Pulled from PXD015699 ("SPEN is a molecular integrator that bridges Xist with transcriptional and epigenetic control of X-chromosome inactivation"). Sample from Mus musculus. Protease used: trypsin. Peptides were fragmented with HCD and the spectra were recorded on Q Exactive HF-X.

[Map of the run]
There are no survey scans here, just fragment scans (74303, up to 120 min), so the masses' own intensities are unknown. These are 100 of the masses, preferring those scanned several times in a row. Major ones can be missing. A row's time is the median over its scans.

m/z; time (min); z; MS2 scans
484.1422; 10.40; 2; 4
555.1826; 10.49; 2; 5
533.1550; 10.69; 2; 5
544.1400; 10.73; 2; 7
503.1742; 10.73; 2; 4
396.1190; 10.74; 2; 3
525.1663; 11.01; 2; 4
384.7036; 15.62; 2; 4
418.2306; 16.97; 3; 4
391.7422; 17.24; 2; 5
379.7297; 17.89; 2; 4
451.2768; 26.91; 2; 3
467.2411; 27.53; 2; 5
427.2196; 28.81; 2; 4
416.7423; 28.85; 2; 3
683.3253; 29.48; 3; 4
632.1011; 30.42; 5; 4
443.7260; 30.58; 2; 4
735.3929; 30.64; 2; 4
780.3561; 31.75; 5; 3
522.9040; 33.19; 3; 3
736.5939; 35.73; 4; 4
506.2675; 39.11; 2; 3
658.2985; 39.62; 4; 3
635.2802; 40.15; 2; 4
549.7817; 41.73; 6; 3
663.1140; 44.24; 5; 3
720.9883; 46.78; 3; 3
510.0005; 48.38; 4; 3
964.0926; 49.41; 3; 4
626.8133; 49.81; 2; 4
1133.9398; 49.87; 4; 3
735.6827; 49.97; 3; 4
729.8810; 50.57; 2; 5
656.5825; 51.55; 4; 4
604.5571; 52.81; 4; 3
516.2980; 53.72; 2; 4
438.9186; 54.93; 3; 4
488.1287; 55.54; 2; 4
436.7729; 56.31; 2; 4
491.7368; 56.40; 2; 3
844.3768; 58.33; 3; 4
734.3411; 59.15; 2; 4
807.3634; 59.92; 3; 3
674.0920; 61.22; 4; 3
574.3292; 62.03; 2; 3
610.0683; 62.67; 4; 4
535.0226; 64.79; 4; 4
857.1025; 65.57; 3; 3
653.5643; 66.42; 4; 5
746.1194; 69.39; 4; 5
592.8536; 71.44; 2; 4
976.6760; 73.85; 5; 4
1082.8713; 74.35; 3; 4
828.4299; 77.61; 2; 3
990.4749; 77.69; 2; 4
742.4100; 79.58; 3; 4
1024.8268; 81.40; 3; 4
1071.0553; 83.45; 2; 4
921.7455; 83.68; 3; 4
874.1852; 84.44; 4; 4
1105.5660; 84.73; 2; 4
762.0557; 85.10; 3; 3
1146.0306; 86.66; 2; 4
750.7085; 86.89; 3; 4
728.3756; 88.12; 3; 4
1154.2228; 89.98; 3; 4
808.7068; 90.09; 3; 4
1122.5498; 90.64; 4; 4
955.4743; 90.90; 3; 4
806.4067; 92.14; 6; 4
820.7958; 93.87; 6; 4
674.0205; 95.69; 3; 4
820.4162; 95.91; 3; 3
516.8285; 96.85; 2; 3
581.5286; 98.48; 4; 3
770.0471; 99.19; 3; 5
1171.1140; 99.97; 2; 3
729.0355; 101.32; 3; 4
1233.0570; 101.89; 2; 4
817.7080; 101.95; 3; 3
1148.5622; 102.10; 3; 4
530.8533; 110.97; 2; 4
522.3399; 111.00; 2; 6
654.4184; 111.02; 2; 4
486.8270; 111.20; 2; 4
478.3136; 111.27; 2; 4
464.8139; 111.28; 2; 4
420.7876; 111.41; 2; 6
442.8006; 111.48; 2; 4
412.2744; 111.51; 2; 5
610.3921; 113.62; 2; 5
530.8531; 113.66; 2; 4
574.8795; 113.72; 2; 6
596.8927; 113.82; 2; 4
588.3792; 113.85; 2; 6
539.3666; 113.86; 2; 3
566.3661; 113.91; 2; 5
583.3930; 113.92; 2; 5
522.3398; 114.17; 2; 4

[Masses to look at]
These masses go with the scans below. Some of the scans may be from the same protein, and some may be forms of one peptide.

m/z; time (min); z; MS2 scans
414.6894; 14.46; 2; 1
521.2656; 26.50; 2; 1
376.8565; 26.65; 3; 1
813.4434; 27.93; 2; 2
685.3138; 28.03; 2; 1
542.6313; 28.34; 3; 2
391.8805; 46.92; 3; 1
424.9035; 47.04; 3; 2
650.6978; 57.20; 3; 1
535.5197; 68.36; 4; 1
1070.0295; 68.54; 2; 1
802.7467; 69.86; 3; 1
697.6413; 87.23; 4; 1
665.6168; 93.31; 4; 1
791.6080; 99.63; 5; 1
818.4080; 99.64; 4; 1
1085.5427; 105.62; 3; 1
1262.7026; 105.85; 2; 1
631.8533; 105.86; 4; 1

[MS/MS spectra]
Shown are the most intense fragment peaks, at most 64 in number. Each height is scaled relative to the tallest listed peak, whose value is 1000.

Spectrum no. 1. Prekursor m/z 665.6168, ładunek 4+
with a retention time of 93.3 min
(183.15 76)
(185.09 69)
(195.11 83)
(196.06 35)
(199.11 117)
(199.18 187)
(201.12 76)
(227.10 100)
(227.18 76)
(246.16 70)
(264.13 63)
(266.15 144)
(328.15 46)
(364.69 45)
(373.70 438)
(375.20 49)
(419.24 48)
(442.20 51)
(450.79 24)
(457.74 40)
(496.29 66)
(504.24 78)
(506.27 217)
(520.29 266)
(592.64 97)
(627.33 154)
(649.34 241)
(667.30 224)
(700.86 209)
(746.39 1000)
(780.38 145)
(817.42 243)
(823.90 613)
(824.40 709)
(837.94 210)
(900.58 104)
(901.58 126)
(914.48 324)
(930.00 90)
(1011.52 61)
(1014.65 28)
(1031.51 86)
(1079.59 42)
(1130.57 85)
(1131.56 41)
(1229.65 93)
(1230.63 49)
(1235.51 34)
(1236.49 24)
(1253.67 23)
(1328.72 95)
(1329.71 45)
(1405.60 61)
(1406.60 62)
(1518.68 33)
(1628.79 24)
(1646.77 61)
Ions assigned: 667.30 is y5+ | 837.94 is y14++ | 780.38 is y6+ | 930.00 is y16++ | 504.24 is y4+ | 246.16 is y2+ | 264.13 is a2+ | 375.20 is y3+ | 1079.59 is y19++
Ranked matches: {"QYPISLVLAPTRELAVQIYEEAR": "good, 90%"}
Protein: ATP-dependent RNA helicase DDX3X (Ddx3x, Q62167) (or a close relative)
Apparently also in the isolation window: KLGIDDLVHFDFMDPPAPETLMR, charge 4, m/z 665.08; its peaks: 419.24 is y3+ | 520.29 is y4+ | 746.39 is y6+ | 817.42 is y7+ | 914.48 is y8+ | 1011.52 is y9+

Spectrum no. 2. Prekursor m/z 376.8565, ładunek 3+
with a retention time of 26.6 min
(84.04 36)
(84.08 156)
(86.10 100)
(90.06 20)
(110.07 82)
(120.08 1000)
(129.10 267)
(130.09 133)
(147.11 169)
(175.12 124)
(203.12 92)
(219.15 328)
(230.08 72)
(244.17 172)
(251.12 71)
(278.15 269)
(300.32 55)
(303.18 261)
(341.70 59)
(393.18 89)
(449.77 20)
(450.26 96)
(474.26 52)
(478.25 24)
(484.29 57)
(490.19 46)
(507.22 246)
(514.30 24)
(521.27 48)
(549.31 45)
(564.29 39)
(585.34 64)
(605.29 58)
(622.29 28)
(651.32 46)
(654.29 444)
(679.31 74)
Ions assigned: 120.08 is imm F | 303.18 is y3+ | 175.12 is y1+ | 679.31 is b7+ | 521.27 is y10++ | 651.32 is y7+ | 564.29 is y6+ | 622.29 is b6+ | 478.25 is b4+
Ranked matches: {"SSRFSGGFGAR": "firm, 99%"}
Protein: ATP-dependent RNA helicase DDX3X (Ddx3x, Q62167)

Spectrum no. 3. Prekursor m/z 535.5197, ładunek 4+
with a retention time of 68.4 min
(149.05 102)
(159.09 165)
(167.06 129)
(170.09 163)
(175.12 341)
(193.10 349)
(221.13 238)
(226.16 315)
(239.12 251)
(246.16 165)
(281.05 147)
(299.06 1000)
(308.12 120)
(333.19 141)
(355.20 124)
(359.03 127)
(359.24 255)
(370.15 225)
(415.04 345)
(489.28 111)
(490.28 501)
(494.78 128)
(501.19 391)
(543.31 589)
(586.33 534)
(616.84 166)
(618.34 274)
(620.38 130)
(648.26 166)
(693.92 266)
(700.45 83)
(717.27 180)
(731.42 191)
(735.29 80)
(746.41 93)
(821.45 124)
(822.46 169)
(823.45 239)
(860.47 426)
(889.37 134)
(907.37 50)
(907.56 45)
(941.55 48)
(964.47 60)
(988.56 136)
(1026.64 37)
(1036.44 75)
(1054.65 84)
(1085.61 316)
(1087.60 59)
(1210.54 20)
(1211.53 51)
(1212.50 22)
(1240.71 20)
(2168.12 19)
Ions assigned: 543.31 is y9++ | 490.28 is y4+ | 860.47 is y7+ | 501.19 is b4+ | 175.12 is y1+ | 1085.61 is y9+ | 226.16 is internal PK | 618.34 is y5+ | 359.24 is y3+ | 239.12 is b2+ | 370.15 is b3+ | 731.42 is y6+ | 616.84 is y10++ | 648.26 is b5+ | 246.16 is y2+ | 988.56 is y8+ | 889.37 is b8-H2O+ | 494.78 is y8++ | 355.20 is internal PKE | 746.41 is y13++ | 735.29 is b6+ | 1036.44 is b9-H2O+
Ranked matches: {"HTMMFSATFPKEIQMLAR": "firm, 99%"}
Protein: ATP-dependent RNA helicase DDX3X (Ddx3x, Q62167) (or a close relative)

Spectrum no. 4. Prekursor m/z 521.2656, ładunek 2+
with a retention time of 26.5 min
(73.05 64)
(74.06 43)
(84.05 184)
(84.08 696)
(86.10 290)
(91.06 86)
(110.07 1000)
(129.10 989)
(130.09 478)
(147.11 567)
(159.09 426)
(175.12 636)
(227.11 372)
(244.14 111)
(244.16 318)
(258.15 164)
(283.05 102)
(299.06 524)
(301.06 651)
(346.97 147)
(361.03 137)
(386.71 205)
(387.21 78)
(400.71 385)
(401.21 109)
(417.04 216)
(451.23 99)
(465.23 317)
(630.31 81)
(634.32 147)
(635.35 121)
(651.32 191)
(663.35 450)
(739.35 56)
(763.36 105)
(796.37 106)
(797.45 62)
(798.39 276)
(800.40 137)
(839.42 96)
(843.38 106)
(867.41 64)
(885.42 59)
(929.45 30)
Ions assigned: 175.12 is y1+ | 227.11 is b2-NH3+ | 798.39 is y8+ | 651.32 is y7+ | 244.14 is b2+ | 796.37 is b8+ | 839.42 is a9+ | 867.41 is b9+ | 739.35 is b7+
Ranked matches: {"SRFSGGFGAR": "firm, 99%"}
Protein: ATP-dependent RNA helicase DDX3X (Ddx3x, Q62167) (or a close relative)

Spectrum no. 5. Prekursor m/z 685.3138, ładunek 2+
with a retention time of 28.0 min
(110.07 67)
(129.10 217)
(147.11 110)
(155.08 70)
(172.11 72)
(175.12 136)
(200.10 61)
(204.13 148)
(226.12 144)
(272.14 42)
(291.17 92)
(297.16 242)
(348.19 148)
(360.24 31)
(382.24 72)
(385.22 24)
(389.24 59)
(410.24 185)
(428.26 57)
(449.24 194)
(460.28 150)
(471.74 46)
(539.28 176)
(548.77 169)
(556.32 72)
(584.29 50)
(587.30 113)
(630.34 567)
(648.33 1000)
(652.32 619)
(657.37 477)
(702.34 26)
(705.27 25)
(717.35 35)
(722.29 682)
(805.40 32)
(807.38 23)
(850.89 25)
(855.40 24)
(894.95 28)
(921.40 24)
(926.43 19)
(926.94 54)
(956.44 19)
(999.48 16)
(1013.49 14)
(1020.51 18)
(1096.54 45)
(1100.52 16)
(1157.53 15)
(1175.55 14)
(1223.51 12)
Ions assigned: 648.33 is y7+ | 722.29 is b6+ | 129.10 is y1-H2O+ | 449.24 is y5+ | 348.19 is y4+ | 204.13 is y2+ | 587.30 is b5+ | 147.11 is y1+ | 291.17 is y3+ | 272.14 is b2+ | 705.27 is b6-NH3+ | 921.40 is b8+ | 385.22 is b3+ | 1223.51 is b12+
Ranked matches: {"RDLMAC[Dioxidation]AQTGSGK": "good, 85%"}
Protein: ATP-dependent RNA helicase DDX3X (Ddx3x, Q62167) (or a close relative)

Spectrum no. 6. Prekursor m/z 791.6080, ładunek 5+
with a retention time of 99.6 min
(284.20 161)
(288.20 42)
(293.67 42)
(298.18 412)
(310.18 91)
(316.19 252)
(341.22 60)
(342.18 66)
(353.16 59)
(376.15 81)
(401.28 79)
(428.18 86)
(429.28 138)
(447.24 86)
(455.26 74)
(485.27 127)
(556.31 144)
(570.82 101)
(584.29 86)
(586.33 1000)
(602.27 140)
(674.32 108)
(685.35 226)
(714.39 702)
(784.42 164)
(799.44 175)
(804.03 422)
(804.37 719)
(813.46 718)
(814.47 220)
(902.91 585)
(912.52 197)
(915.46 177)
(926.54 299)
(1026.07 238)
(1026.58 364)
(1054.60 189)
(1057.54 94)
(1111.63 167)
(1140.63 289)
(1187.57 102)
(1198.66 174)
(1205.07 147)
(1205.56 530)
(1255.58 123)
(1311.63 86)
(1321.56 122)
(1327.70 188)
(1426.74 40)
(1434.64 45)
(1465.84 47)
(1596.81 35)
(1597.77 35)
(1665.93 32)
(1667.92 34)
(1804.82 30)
Ions assigned: 902.91 is y14++ | 1026.58 is b18++ M+1 | 1140.63 is b10+ | 1026.07 is b18++ | 912.52 is b8+ | 799.44 is b7+ | 556.31 is b5+ | 602.27 is y14+++ | 485.27 is internal KQEV | 1321.56 is y10+ | 570.82 is b10++ | 310.18 is y2+ | 584.29 is y4+ | 447.24 is y3+ | 455.26 is b4+ | 342.18 is b3+ | 341.22 is internal INI | 1465.84 is b13+ | 1434.64 is y11+ | 1665.93 is b15+ | 1804.82 is y14+
Ranked matches: {"NINITKDLLDLLVEAKQEVPSWLENM[Oxidation]AFEHHYK": "good, 90%"}
Protein: ATP-dependent RNA helicase DDX3X (Ddx3x, Q62167) (or a close relative)

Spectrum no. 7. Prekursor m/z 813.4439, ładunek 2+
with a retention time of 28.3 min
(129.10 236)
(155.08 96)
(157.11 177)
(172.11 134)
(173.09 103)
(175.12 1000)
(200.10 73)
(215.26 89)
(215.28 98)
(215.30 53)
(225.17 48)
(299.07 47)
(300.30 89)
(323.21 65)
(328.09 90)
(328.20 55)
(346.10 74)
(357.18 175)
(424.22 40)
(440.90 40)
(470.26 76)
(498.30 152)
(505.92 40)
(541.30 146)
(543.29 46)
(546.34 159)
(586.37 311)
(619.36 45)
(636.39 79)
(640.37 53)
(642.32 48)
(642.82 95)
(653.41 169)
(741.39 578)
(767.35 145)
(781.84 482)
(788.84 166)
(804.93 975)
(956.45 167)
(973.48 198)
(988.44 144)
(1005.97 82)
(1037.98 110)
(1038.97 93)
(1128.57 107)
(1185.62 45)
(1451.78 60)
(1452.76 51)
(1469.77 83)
Ions assigned: 175.12 is y1+ | 804.93 is p-NH3++ | 741.39 is b6+ | 973.48 is b8+ | 157.11 is y1-H2O+ | 357.18 is internal VEQ | 653.41 is y6+ | 956.45 is b8-NH3+ | 498.30 is b4+ | 1128.57 is y10+ | 1469.77 is y13+ | 636.39 is y6-NH3+ | 470.26 is internal IVEQ | 323.21 is internal PPK | 1451.78 is b13+ | 1452.76 is y13-NH3+
Ranked matches: {"RIVEQDTMPPKGVR": "good, 90%"}
Protein: ATP-dependent RNA helicase DDX3X (Ddx3x, Q62167) (or a close relative)

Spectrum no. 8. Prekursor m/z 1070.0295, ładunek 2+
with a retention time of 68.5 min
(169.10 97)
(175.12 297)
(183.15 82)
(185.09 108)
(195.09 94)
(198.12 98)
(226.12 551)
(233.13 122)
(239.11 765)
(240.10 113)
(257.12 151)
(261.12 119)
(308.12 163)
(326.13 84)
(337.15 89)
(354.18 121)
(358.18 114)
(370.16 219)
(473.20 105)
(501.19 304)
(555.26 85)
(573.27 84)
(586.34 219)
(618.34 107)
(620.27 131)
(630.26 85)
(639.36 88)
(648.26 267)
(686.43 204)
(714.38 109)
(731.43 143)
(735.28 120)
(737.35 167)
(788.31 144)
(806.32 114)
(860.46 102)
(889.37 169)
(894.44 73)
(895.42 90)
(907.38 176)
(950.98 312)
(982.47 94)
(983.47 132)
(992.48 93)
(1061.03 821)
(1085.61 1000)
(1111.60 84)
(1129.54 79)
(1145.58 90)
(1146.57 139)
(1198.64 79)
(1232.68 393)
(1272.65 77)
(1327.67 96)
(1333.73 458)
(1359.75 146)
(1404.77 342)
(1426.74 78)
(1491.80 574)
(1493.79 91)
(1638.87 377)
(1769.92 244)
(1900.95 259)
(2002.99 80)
Same neutral mass as scan 3, in a different charge state and at about the same time. The peaks in common include that scan's b4+, b5+, b6+, y1+, y5+, y6+, y7+ and y9+.
Ions assigned: 1085.61 is y9+ | 1061.03 is p-H2O++ | 239.11 is b2+ | 1491.80 is y13+ | 1333.73 is y11+ | 1232.68 is y10+ | 1638.87 is y14+ | 1404.77 is y12+ | 950.98 is y16++ | 501.19 is b4+ | 175.12 is y1+ | 648.26 is b5+ | 1900.95 is y16+ | 1769.92 is y15+ | 370.16 is b3+ | 907.38 is b8+ | 889.37 is b8-H2O+ | 788.31 is b7-H2O+ | 731.43 is y6+ | 620.27 is a5+ | 735.28 is b6+ | 806.32 is b7+ | 714.38 is y6-NH3+ | 618.34 is y5+ | 473.20 is a4+ | 860.46 is y7+ | 992.48 is y17-H2O++ | 630.26 is b5-H2O+
Ranked matches: {"HTMMFSATFPKEIQMLAR": "firm, 99%"}
Protein: ATP-dependent RNA helicase DDX3X (Ddx3x, Q62167) (or a close relative)

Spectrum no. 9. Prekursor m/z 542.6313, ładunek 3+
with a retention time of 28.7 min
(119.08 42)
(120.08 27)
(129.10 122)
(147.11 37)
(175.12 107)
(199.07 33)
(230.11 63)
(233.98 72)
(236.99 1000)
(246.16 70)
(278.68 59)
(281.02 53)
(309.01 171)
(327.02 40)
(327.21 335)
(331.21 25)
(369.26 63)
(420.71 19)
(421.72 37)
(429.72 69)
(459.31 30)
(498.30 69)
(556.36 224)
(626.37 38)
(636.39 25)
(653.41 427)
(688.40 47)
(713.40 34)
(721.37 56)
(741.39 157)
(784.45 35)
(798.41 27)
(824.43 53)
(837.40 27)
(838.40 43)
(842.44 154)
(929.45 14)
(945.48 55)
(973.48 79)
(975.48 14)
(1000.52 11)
The same neutral mass as scan 7, at another charge and at about the same time. Shared peaks include scan 7's b4+, b6+, b8+, y1+ and y6+.
Ions assigned: 653.41 is y6+ | 327.21 is y6++ | 556.36 is y5+ | 741.39 is b6+ | 842.44 is b7+ | 175.12 is y1+ | 973.48 is b8+ | 498.30 is b4+ | 369.26 is b3+ | 278.68 is y5++ | 945.48 is a8+ | 824.43 is b7-H2O+ | 626.37 is b5+ | 421.72 is b7++ | 784.45 is y7+ | 459.31 is y4+ | 636.39 is y6-NH3+ | 331.21 is y3+ | 1000.52 is y9+
Ranked matches: {"RIVEQDTMPPKGVR": "firm, 99%"}
Protein: ATP-dependent RNA helicase DDX3X (Ddx3x, Q62167) (or a close relative)

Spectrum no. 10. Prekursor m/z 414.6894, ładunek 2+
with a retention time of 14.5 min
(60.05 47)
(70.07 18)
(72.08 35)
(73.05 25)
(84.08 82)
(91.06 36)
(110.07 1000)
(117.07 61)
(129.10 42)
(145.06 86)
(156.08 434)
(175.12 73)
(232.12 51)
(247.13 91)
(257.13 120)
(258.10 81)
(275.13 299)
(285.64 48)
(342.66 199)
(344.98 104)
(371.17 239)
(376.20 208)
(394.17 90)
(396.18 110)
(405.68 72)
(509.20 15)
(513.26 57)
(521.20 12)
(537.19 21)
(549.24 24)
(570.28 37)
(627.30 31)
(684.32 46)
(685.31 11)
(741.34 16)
Ions assigned: 110.07 is imm H | 371.17 is y9++ | 376.20 is y4+ | 342.66 is y8++ | 257.13 is y5++ | 145.06 is b2+ | 175.12 is y1+ | 405.68 is p-H2O++ | 117.07 is a2+ | 513.26 is y5+ | 285.64 is y6++ | 60.05 is a1+ | 684.32 is y8+ | 570.28 is y6+ | 627.30 is y7+ | 741.34 is y9+
Ranked matches: {"SGGGGHGGSR": "firm, 99%"}
Protein: ATP-dependent RNA helicase DDX3X (Ddx3x, Q62167)

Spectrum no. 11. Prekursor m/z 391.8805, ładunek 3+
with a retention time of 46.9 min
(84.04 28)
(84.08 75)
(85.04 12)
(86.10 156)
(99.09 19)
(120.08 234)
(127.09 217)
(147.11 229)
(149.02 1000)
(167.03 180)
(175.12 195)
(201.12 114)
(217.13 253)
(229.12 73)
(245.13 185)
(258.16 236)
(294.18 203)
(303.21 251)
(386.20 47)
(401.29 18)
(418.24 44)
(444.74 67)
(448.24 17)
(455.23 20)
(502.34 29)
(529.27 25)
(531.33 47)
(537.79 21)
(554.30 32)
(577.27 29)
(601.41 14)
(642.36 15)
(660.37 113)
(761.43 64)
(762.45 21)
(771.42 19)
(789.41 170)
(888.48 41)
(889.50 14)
Ions assigned: 303.21 is y2+ | 258.16 is a2+ | 175.12 is y1+ | 789.41 is y6+ | 86.10 is imm L/I | 660.37 is y5+ | 84.08 is imm K-NH3 | 444.74 is y7++ | 531.33 is y4+ | 386.20 is p-NH3+++ | 418.24 is y3+ | 888.48 is y7+ | 84.04 is imm E-H2O | 529.27 is y8-NH3++ | 642.36 is y5-H2O+
Ranked matches: {"VWVEEIDKR": "tentative, 50%", "VWVEELDKR": "tentative, 50%"}
I/L variants: identical fragment masses.
Protein: ATP-dependent RNA helicase DDX3X (Ddx3x, Q62167) (or a close relative)

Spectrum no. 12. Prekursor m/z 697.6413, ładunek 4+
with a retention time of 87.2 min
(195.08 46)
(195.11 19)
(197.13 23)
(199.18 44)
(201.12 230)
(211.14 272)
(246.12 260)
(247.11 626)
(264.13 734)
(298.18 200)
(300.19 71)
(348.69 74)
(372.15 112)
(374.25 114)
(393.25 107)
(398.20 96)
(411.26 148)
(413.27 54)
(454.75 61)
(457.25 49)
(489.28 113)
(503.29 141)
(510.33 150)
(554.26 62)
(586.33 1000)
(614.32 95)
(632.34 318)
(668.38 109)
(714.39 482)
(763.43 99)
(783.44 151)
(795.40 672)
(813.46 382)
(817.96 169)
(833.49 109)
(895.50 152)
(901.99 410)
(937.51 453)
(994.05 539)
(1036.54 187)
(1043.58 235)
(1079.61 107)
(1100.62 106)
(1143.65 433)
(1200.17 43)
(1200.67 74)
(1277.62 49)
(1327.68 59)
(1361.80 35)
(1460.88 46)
Relative to scan 1, this peptide measures about 128.10 Da heavier. Shifted by that mass, divided by the ion's charge: scan 1's y2+ to 374.25 (y3+ here), y3+ to 503.29 (y4+ here), y4+ to 632.34 (y5+ here), y5+ to 795.40 (y6+ here), y14++ to 901.99 (y15++ here).
Ions assigned: 264.13 is a2+ | 795.40 is y6+ | 994.05 is y17++ | 937.51 is y16++ | 1143.65 is y20++ | 901.99 is y15++ | 632.34 is y5+ | 211.14 is internal PI | 1043.58 is y18++ | 201.12 is internal IS | 298.18 is internal PIS | 1036.54 is y8+ | 817.96 is b15-H2O++ | 783.44 is b7-H2O+ | 510.33 is internal PISLV | 411.26 is internal PISL | 503.29 is y4+ | 374.25 is y3+ | 372.15 is b3-NH3+ | 398.20 is y6++ | 614.32 is y5-H2O+ | 1200.67 is y21++ M+1 | 300.19 is internal SLV | 454.75 is y7++ | 413.27 is internal ISLV | 1200.17 is y21++
Ranked matches: {"QYPISLVLAPTRELAVQIYEEARK": "firm, 99%"}
Protein: ATP-dependent RNA helicase DDX3X (Ddx3x, Q62167) (or a close relative)

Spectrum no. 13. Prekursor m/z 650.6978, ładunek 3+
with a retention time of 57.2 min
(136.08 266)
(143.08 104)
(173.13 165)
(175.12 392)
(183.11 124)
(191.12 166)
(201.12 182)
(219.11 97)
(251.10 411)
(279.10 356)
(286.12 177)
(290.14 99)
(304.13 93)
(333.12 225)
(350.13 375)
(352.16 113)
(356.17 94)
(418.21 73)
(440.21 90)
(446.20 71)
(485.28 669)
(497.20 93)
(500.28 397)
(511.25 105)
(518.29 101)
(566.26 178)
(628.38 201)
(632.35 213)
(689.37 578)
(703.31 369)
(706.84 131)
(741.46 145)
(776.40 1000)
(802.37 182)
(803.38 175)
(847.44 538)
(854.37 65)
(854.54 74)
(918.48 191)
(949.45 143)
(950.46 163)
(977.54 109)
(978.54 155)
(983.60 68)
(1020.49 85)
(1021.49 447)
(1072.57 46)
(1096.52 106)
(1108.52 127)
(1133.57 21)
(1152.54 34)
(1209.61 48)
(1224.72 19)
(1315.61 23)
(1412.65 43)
Ions assigned: 500.28 is y4+ | 175.12 is y1+ | 628.38 is y5+ | 191.12 is a2+ | 950.46 is b8-NH3+ | 741.46 is y6+ | 219.11 is b2+ | 854.54 is y7+ | 983.60 is y8+ | 1209.61 is b10+ | 1224.72 is y10+
Ranked matches: {"AFEHLQQLELIKPVER": "firm, 99%"}
Protein: Origin recognition complex subunit 4 (Orc4, O88708)
Apparently also in the isolation window: DYAFVHFEDR, charge 2, m/z 649.79; its peaks: 279.10 is b2+ | 290.14 is y2+ | 350.13 is b3+ | 497.20 is b4+ | 566.26 is y4+ | 703.31 is y5+ | 949.45 is y7+ | 1020.49 is y8+

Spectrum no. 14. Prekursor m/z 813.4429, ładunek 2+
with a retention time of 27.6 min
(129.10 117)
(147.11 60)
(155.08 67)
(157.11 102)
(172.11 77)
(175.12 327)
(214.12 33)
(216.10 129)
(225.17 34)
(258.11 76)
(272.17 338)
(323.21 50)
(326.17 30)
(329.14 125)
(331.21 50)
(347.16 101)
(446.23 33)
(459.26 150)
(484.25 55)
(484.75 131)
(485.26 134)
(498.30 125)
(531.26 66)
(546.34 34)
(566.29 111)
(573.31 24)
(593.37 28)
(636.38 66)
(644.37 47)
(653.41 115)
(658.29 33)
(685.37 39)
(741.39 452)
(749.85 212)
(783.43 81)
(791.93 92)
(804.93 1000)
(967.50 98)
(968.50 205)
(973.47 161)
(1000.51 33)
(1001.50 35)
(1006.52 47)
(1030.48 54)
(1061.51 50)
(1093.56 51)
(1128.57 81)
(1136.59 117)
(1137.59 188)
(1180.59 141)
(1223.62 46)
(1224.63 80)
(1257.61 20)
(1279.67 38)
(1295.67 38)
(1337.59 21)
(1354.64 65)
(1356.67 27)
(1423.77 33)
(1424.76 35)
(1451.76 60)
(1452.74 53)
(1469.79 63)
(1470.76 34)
Same neutral mass as scan 9, at another charge. Recurring here: that scan's b4+, b6+, b8+, y1+, y3+, y6+ and y9+.
Ions assigned: 804.93 is p-NH3++ | 741.39 is b6+ | 175.12 is y1+ | 973.47 is b8+ | 498.30 is b4+ | 653.41 is y6+ | 157.11 is y1-H2O+ | 1128.57 is y10+ | 258.11 is internal EQ | 636.38 is y6-NH3+ | 1469.79 is y13+ | 1451.76 is b13+ | 1452.74 is y13-NH3+ | 323.21 is internal PPK | 331.21 is y3+ | 1295.67 is b11+ | 1424.76 is a13+ M+1 | 1000.51 is y9+ | 1423.77 is a13+ | 1356.67 is y12+ | 1257.61 is y11+
Ranked matches: {"RIVEQDTMPPKGVR": "firm, 99%"}
Protein: ATP-dependent RNA helicase DDX3X (Ddx3x, Q62167) (or a close relative)

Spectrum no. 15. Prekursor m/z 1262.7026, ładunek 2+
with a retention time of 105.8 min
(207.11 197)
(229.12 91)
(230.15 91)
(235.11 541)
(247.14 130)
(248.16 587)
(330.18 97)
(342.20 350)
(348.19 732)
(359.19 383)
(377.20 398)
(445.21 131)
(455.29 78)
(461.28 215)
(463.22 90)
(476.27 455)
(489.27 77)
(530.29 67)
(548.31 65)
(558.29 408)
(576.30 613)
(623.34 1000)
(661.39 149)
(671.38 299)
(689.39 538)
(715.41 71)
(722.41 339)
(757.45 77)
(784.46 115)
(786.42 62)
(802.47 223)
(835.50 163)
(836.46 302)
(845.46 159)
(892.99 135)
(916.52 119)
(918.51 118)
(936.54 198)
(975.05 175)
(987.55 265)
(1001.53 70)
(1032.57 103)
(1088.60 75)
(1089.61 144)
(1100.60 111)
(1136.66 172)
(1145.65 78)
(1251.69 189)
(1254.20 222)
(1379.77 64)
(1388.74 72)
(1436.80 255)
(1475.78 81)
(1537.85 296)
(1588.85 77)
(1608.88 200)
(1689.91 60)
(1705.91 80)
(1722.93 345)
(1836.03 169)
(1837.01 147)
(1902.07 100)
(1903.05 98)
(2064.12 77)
Ions assigned: 623.34 is y5+ | 348.19 is b3+ | 576.30 is b5+ | 248.16 is y2+ | 235.11 is b2+ | 689.39 is b6+ | 476.27 is y4+ | 558.29 is b5-H2O+ | 377.20 is y3+ | 359.19 is y3-H2O+ | 342.20 is internal LLD | 1722.93 is y16+ | 722.41 is y6+ | 836.46 is b16-H2O++ | 671.38 is b6-H2O+ | 1537.85 is y14+ | 987.55 is b9+ | 1436.80 is y13+ | 802.47 is b7+ | 1254.20 is p-NH3++ | 461.28 is b4+ | 1608.88 is y15+ | 936.54 is y8+ | 207.11 is a2+ | 1251.69 is y11+ | 975.05 is y18++ | 1136.66 is y10+ | 835.50 is y7+ | 845.46 is b16++ | 661.39 is a6+ | 892.99 is b17-H2O++ | 247.14 is internal VF | 916.52 is b8+ | 918.51 is y17++ | 784.46 is b7-H2O+ | 1032.57 is y19++ | 1902.07 is b18+ | 330.18 is b3-H2O+ | 229.12 is internal LD | 230.15 is y2-H2O+ | 1475.78 is b14+ | 1705.91 is y16-NH3+ | 455.29 is internal LLDL | 1145.65 is y21++ | 489.27 is internal FLLD | 2064.12 is y19+ | 1588.85 is b15+ | 1088.60 is b10+ | 1388.74 is b13+ | 548.31 is a5+ | 1379.77 is y12+ | 786.42 is b15-NH3++ | 1689.91 is b16+
Ranked matches: {"SFLLDLLNATGKDSLTLVFVETK": "firm, 99%"}
Protein: ATP-dependent RNA helicase DDX3X (Ddx3x, Q62167) (or a close relative)

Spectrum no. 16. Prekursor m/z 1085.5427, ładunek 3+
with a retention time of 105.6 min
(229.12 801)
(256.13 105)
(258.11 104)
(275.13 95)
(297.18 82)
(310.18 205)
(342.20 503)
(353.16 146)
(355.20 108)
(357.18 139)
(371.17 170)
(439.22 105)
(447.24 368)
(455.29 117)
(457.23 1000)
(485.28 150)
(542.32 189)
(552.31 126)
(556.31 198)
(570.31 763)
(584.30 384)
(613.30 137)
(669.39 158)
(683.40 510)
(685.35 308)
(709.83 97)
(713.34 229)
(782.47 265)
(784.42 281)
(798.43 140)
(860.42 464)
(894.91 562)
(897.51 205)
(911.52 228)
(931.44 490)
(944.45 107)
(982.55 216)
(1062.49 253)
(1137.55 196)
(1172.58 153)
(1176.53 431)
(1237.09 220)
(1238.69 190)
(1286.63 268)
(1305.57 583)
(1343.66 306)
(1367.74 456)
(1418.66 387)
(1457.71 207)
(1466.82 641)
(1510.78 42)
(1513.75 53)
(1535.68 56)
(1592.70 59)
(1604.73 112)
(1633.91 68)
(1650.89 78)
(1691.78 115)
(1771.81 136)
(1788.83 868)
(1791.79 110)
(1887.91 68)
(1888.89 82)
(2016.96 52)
Compared with scan 6, this peptide measures about 699.40 Da lighter. Shared peaks include that scan's y2+, y3+ and y4+.
Ions assigned: 457.23 is b4+ | 1788.83 is y14+ | 229.12 is b2+ | 570.31 is b5+ | 1466.82 is b13+ | 1305.57 is y10+ | 894.91 is y14++ | 683.40 is b6+ | 342.20 is b3+ | 931.44 is y7+ | 860.42 is y6+ | 1367.74 is b12+ | 1176.53 is y9+ | 1418.66 is y11+ | 584.30 is y4+ | 447.24 is y3+ | 1286.63 is y21++ | 782.47 is b7+ | 1062.49 is y8+ | 713.34 is y5+ | 911.52 is b8+ | 1237.09 is y20++ | 982.55 is b9+ | 310.18 is y2+ | 1238.69 is b11+ | 542.32 is a5+ | 371.17 is internal PSW | 1172.58 is y19++ | 485.28 is internal KQEV | 353.16 is internal PSW-H2O | 357.18 is y5++ | 613.30 is internal PSWLE | 1771.81 is y14-NH3+ | 552.31 is b5-H2O+ | 455.29 is internal LLDL | 1691.78 is y13+ | 1604.73 is y12+ | 944.45 is y15++ | 439.22 is b4-H2O+ | 258.11 is internal QE | 709.83 is y11++ | 275.13 is internal HH | 1650.89 is b15+ | 1513.75 is y25++ | 2016.96 is y16+
Ranked matches: {"DLLDLLVEAKQEVPSWLENMAFEHHYK": "firm, 99%"}
Protein: ATP-dependent RNA helicase DDX3X (Ddx3x, Q62167) (or a close relative)

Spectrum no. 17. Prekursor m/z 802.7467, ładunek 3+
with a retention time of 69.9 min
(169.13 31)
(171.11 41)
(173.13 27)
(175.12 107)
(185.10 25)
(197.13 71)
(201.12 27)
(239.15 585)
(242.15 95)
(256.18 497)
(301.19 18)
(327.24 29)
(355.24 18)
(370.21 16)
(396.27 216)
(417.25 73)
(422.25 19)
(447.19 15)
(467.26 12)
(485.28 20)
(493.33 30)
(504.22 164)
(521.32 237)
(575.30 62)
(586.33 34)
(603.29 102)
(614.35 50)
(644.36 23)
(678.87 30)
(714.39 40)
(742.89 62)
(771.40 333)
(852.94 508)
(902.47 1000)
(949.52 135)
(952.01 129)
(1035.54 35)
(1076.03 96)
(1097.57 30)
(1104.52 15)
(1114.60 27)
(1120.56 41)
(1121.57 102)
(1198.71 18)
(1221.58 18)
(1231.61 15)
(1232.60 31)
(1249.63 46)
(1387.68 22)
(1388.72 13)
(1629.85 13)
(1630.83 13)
Ions assigned: 902.47 is y16++ | 239.15 is b2-NH3+ | 852.94 is y15++ | 256.18 is b2+ | 771.40 is y14++ | 504.22 is b4+ | 952.01 is y17++ | 175.12 is y1+ | 603.29 is b5+ | 1076.03 is y19++ | 242.15 is internal QI | 417.25 is y3+ | 575.30 is a5+ | 742.89 is y13++ | 614.35 is y10++ | 171.11 is internal IG | 714.39 is y12++ | 678.87 is y11++ | 1097.57 is y9-NH3+ | 1114.60 is y9+ | 370.21 is internal QQI | 447.19 is internal PC[Trioxidation]VV
Ranked matches: {"VRPC[Trioxidation]VVYGGAEIGQQIRDLER": "good, 90%"}
Protein: ATP-dependent RNA helicase DDX3X (Ddx3x, Q62167)

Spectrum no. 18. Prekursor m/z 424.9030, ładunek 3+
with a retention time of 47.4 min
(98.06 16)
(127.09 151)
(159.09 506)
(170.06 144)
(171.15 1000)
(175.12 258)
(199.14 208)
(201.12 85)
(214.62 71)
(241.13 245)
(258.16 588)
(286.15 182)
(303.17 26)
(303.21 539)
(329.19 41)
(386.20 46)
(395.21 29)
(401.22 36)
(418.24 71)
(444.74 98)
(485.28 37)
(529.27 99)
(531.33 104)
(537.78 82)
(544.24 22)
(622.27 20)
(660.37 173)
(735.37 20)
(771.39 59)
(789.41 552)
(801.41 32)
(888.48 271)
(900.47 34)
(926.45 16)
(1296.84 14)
Ions assigned: 171.15 is a2+ | 258.16 is internal VW-CO | 789.41 is y6+ | 303.21 is y2+ | 159.09 is imm W | 888.48 is y7+ | 175.12 is y1+ | 199.14 is b2+ | 286.15 is internal VW | 660.37 is y5+ | 531.33 is y4+ | 529.27 is y8-NH3++ | 444.74 is y7++ | 537.78 is y8++ | 418.24 is y3+ | 771.39 is y6-H2O+ | 386.20 is y6-H2O++ | 401.22 is y3-NH3+ | 395.21 is y6++
Ranked matches: {"VVWVEEIDKR": "tentative, 50%", "VVWVEELDKR": "tentative, 50%"}
I/L variants: identical fragment masses.
Protein: ATP-dependent RNA helicase DDX3X (Ddx3x, Q62167) (or a close relative)

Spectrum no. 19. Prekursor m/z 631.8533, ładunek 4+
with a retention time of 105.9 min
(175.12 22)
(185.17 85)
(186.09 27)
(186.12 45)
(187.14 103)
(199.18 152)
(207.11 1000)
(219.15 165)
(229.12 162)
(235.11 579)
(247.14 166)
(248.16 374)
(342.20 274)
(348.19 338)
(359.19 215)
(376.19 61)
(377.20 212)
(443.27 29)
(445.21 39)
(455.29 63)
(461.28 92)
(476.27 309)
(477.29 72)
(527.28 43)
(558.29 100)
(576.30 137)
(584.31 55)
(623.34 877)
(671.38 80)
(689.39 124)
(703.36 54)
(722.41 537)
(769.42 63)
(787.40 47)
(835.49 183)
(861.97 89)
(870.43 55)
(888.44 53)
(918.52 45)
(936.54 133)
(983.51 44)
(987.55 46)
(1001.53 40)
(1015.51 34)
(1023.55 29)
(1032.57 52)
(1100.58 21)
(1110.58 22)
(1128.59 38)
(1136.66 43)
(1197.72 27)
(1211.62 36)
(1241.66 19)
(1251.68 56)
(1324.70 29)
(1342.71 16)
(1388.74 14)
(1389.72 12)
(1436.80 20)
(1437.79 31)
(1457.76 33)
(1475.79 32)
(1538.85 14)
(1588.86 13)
The same neutral mass as scan 15, at another charge and at about the same time. Shared peaks include that scan's y6+, y7+, y8+, y10+, y11+, y13+, y17++ and y19++.
Ions assigned: 207.11 is a2+ | 623.34 is y5+ | 235.11 is b2+ | 722.41 is y6+ | 248.16 is y2+ | 348.19 is b3+ | 476.27 is y4+ | 342.20 is internal LLD | 359.19 is y3-H2O+ | 377.20 is y3+ | 835.49 is y7+ | 247.14 is internal VF | 219.15 is internal VF-CO | 229.12 is internal LD | 576.30 is b5+ | 936.54 is y8+ | 689.39 is b6+ | 558.29 is b5-H2O+ | 461.28 is b4+ | 861.97 is y16++ | 671.38 is b6-H2O+ | 769.42 is y14++ | 455.29 is internal LLDL | 376.19 is internal FVE | 1251.68 is y11+ | 1032.57 is y19++ | 987.55 is b9+ | 918.52 is y17++ | 186.12 is internal GK | 1136.66 is y10+ | 1128.59 is b11-NH3+ | 1457.76 is b14-H2O+ | 1437.79 is y13+ M+1 | 443.27 is b4-H2O+ | 186.09 is internal NA | 1436.80 is y13+ | 1388.74 is b13+ | 1588.86 is b15+
Ranked matches: {"SFLLDLLNATGKDSLTLVFVETK": "firm, 99%"}
Protein: ATP-dependent RNA helicase DDX3X (Ddx3x, Q62167) (or a close relative)

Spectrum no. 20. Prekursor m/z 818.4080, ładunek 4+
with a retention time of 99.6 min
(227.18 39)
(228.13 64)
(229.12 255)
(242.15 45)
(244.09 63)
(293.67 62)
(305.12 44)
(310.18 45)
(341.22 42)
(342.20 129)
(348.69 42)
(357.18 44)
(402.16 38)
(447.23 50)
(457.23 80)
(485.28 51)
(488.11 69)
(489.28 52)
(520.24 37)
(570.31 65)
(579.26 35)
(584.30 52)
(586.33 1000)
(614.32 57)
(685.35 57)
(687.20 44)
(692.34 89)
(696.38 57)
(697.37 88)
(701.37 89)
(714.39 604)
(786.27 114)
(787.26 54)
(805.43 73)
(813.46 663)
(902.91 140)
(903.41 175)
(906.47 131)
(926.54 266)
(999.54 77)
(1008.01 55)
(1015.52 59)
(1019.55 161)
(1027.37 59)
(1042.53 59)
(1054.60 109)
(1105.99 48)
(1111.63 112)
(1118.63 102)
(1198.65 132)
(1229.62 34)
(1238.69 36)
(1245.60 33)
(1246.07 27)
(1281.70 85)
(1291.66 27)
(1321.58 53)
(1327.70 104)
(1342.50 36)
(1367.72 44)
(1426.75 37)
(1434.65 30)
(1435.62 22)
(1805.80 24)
Against scan 16, this peptide measures about 16.00 Da heavier. Recurring here: that scan's b3+, b4+, b5+, b11+, y2+, y3+, y4+ and y5++. Moved by the same mass, divided by the ion's charge: scan 16's y10+ to 1321.58, y11+ to 1434.65, y14++ to 902.91.
Ions assigned: 229.12 is b2+ | 903.41 is y14++ M+1 | 902.91 is y14++ | 342.20 is b3+ | 457.23 is b4+ | 570.31 is b5+ | 1321.58 is y10+ | 584.30 is y4+ | 447.23 is y3+ | 310.18 is y2+ | 357.18 is y5++ | 1238.69 is b11+ | 1434.65 is y11+
Ranked matches: {"DLLDLLVEAKQEVPSWLENM[Oxidation]AFEHHYK": "firm, 99%"}
Protein: ATP-dependent RNA helicase DDX3X (Ddx3x, Q62167) (or a close relative)

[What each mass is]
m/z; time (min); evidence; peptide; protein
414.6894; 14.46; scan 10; SGGGGHGGSR; Ddx3x
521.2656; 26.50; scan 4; SRFSGGFGAR; Ddx3x (or a close relative)
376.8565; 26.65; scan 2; SSRFSGGFGAR; Ddx3x
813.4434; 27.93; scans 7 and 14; RIVEQDTMPPKGVR; Ddx3x (or a close relative)
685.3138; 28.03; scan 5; RDLMAC[Dioxidation]AQTGSGK; Ddx3x (or a close relative)
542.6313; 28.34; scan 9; RIVEQDTMPPKGVR; Ddx3x (or a close relative)
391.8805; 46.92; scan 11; VWVEEIDKR (I or L uncertain); Ddx3x (or a close relative)
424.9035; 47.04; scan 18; VVWVEEIDKR (I or L uncertain); Ddx3x (or a close relative)
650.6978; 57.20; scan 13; AFEHLQQLELIKPVER; Orc4
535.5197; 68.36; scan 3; HTMMFSATFPKEIQMLAR; Ddx3x (or a close relative)
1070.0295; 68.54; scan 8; HTMMFSATFPKEIQMLAR; Ddx3x (or a close relative)
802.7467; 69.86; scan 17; VRPC[Trioxidation]VVYGGAEIGQQIRDLER; Ddx3x
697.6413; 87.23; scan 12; QYPISLVLAPTRELAVQIYEEARK; Ddx3x (or a close relative)
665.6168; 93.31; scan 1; QYPISLVLAPTRELAVQIYEEAR; Ddx3x (or a close relative)
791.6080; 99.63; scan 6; NINITKDLLDLLVEAKQEVPSWLENM[Oxidation]AFEHHYK; Ddx3x (or a close relative)
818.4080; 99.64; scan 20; DLLDLLVEAKQEVPSWLENM[Oxidation]AFEHHYK; Ddx3x (or a close relative)
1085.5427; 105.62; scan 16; DLLDLLVEAKQEVPSWLENMAFEHHYK; Ddx3x (or a close relative)
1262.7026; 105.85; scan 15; SFLLDLLNATGKDSLTLVFVETK; Ddx3x (or a close relative)
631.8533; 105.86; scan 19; SFLLDLLNATGKDSLTLVFVETK; Ddx3x (or a close relative)

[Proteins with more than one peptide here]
- Scans 1, 2, 3, 4, 5, 6, 7, 8, 9, 10, 11, 12, 14, 15, 16, 17, 18, 19 and 20: 14 peptides of ATP-dependent RNA helicase DDX3X (Ddx3x, Q62167). These scans cover residues 218-230, 265-288, 295-315, 363-394, 419-451, 549-581, 590-600 and 623-632 of its 662 residues. 11 of the peptides could also come from a close relative.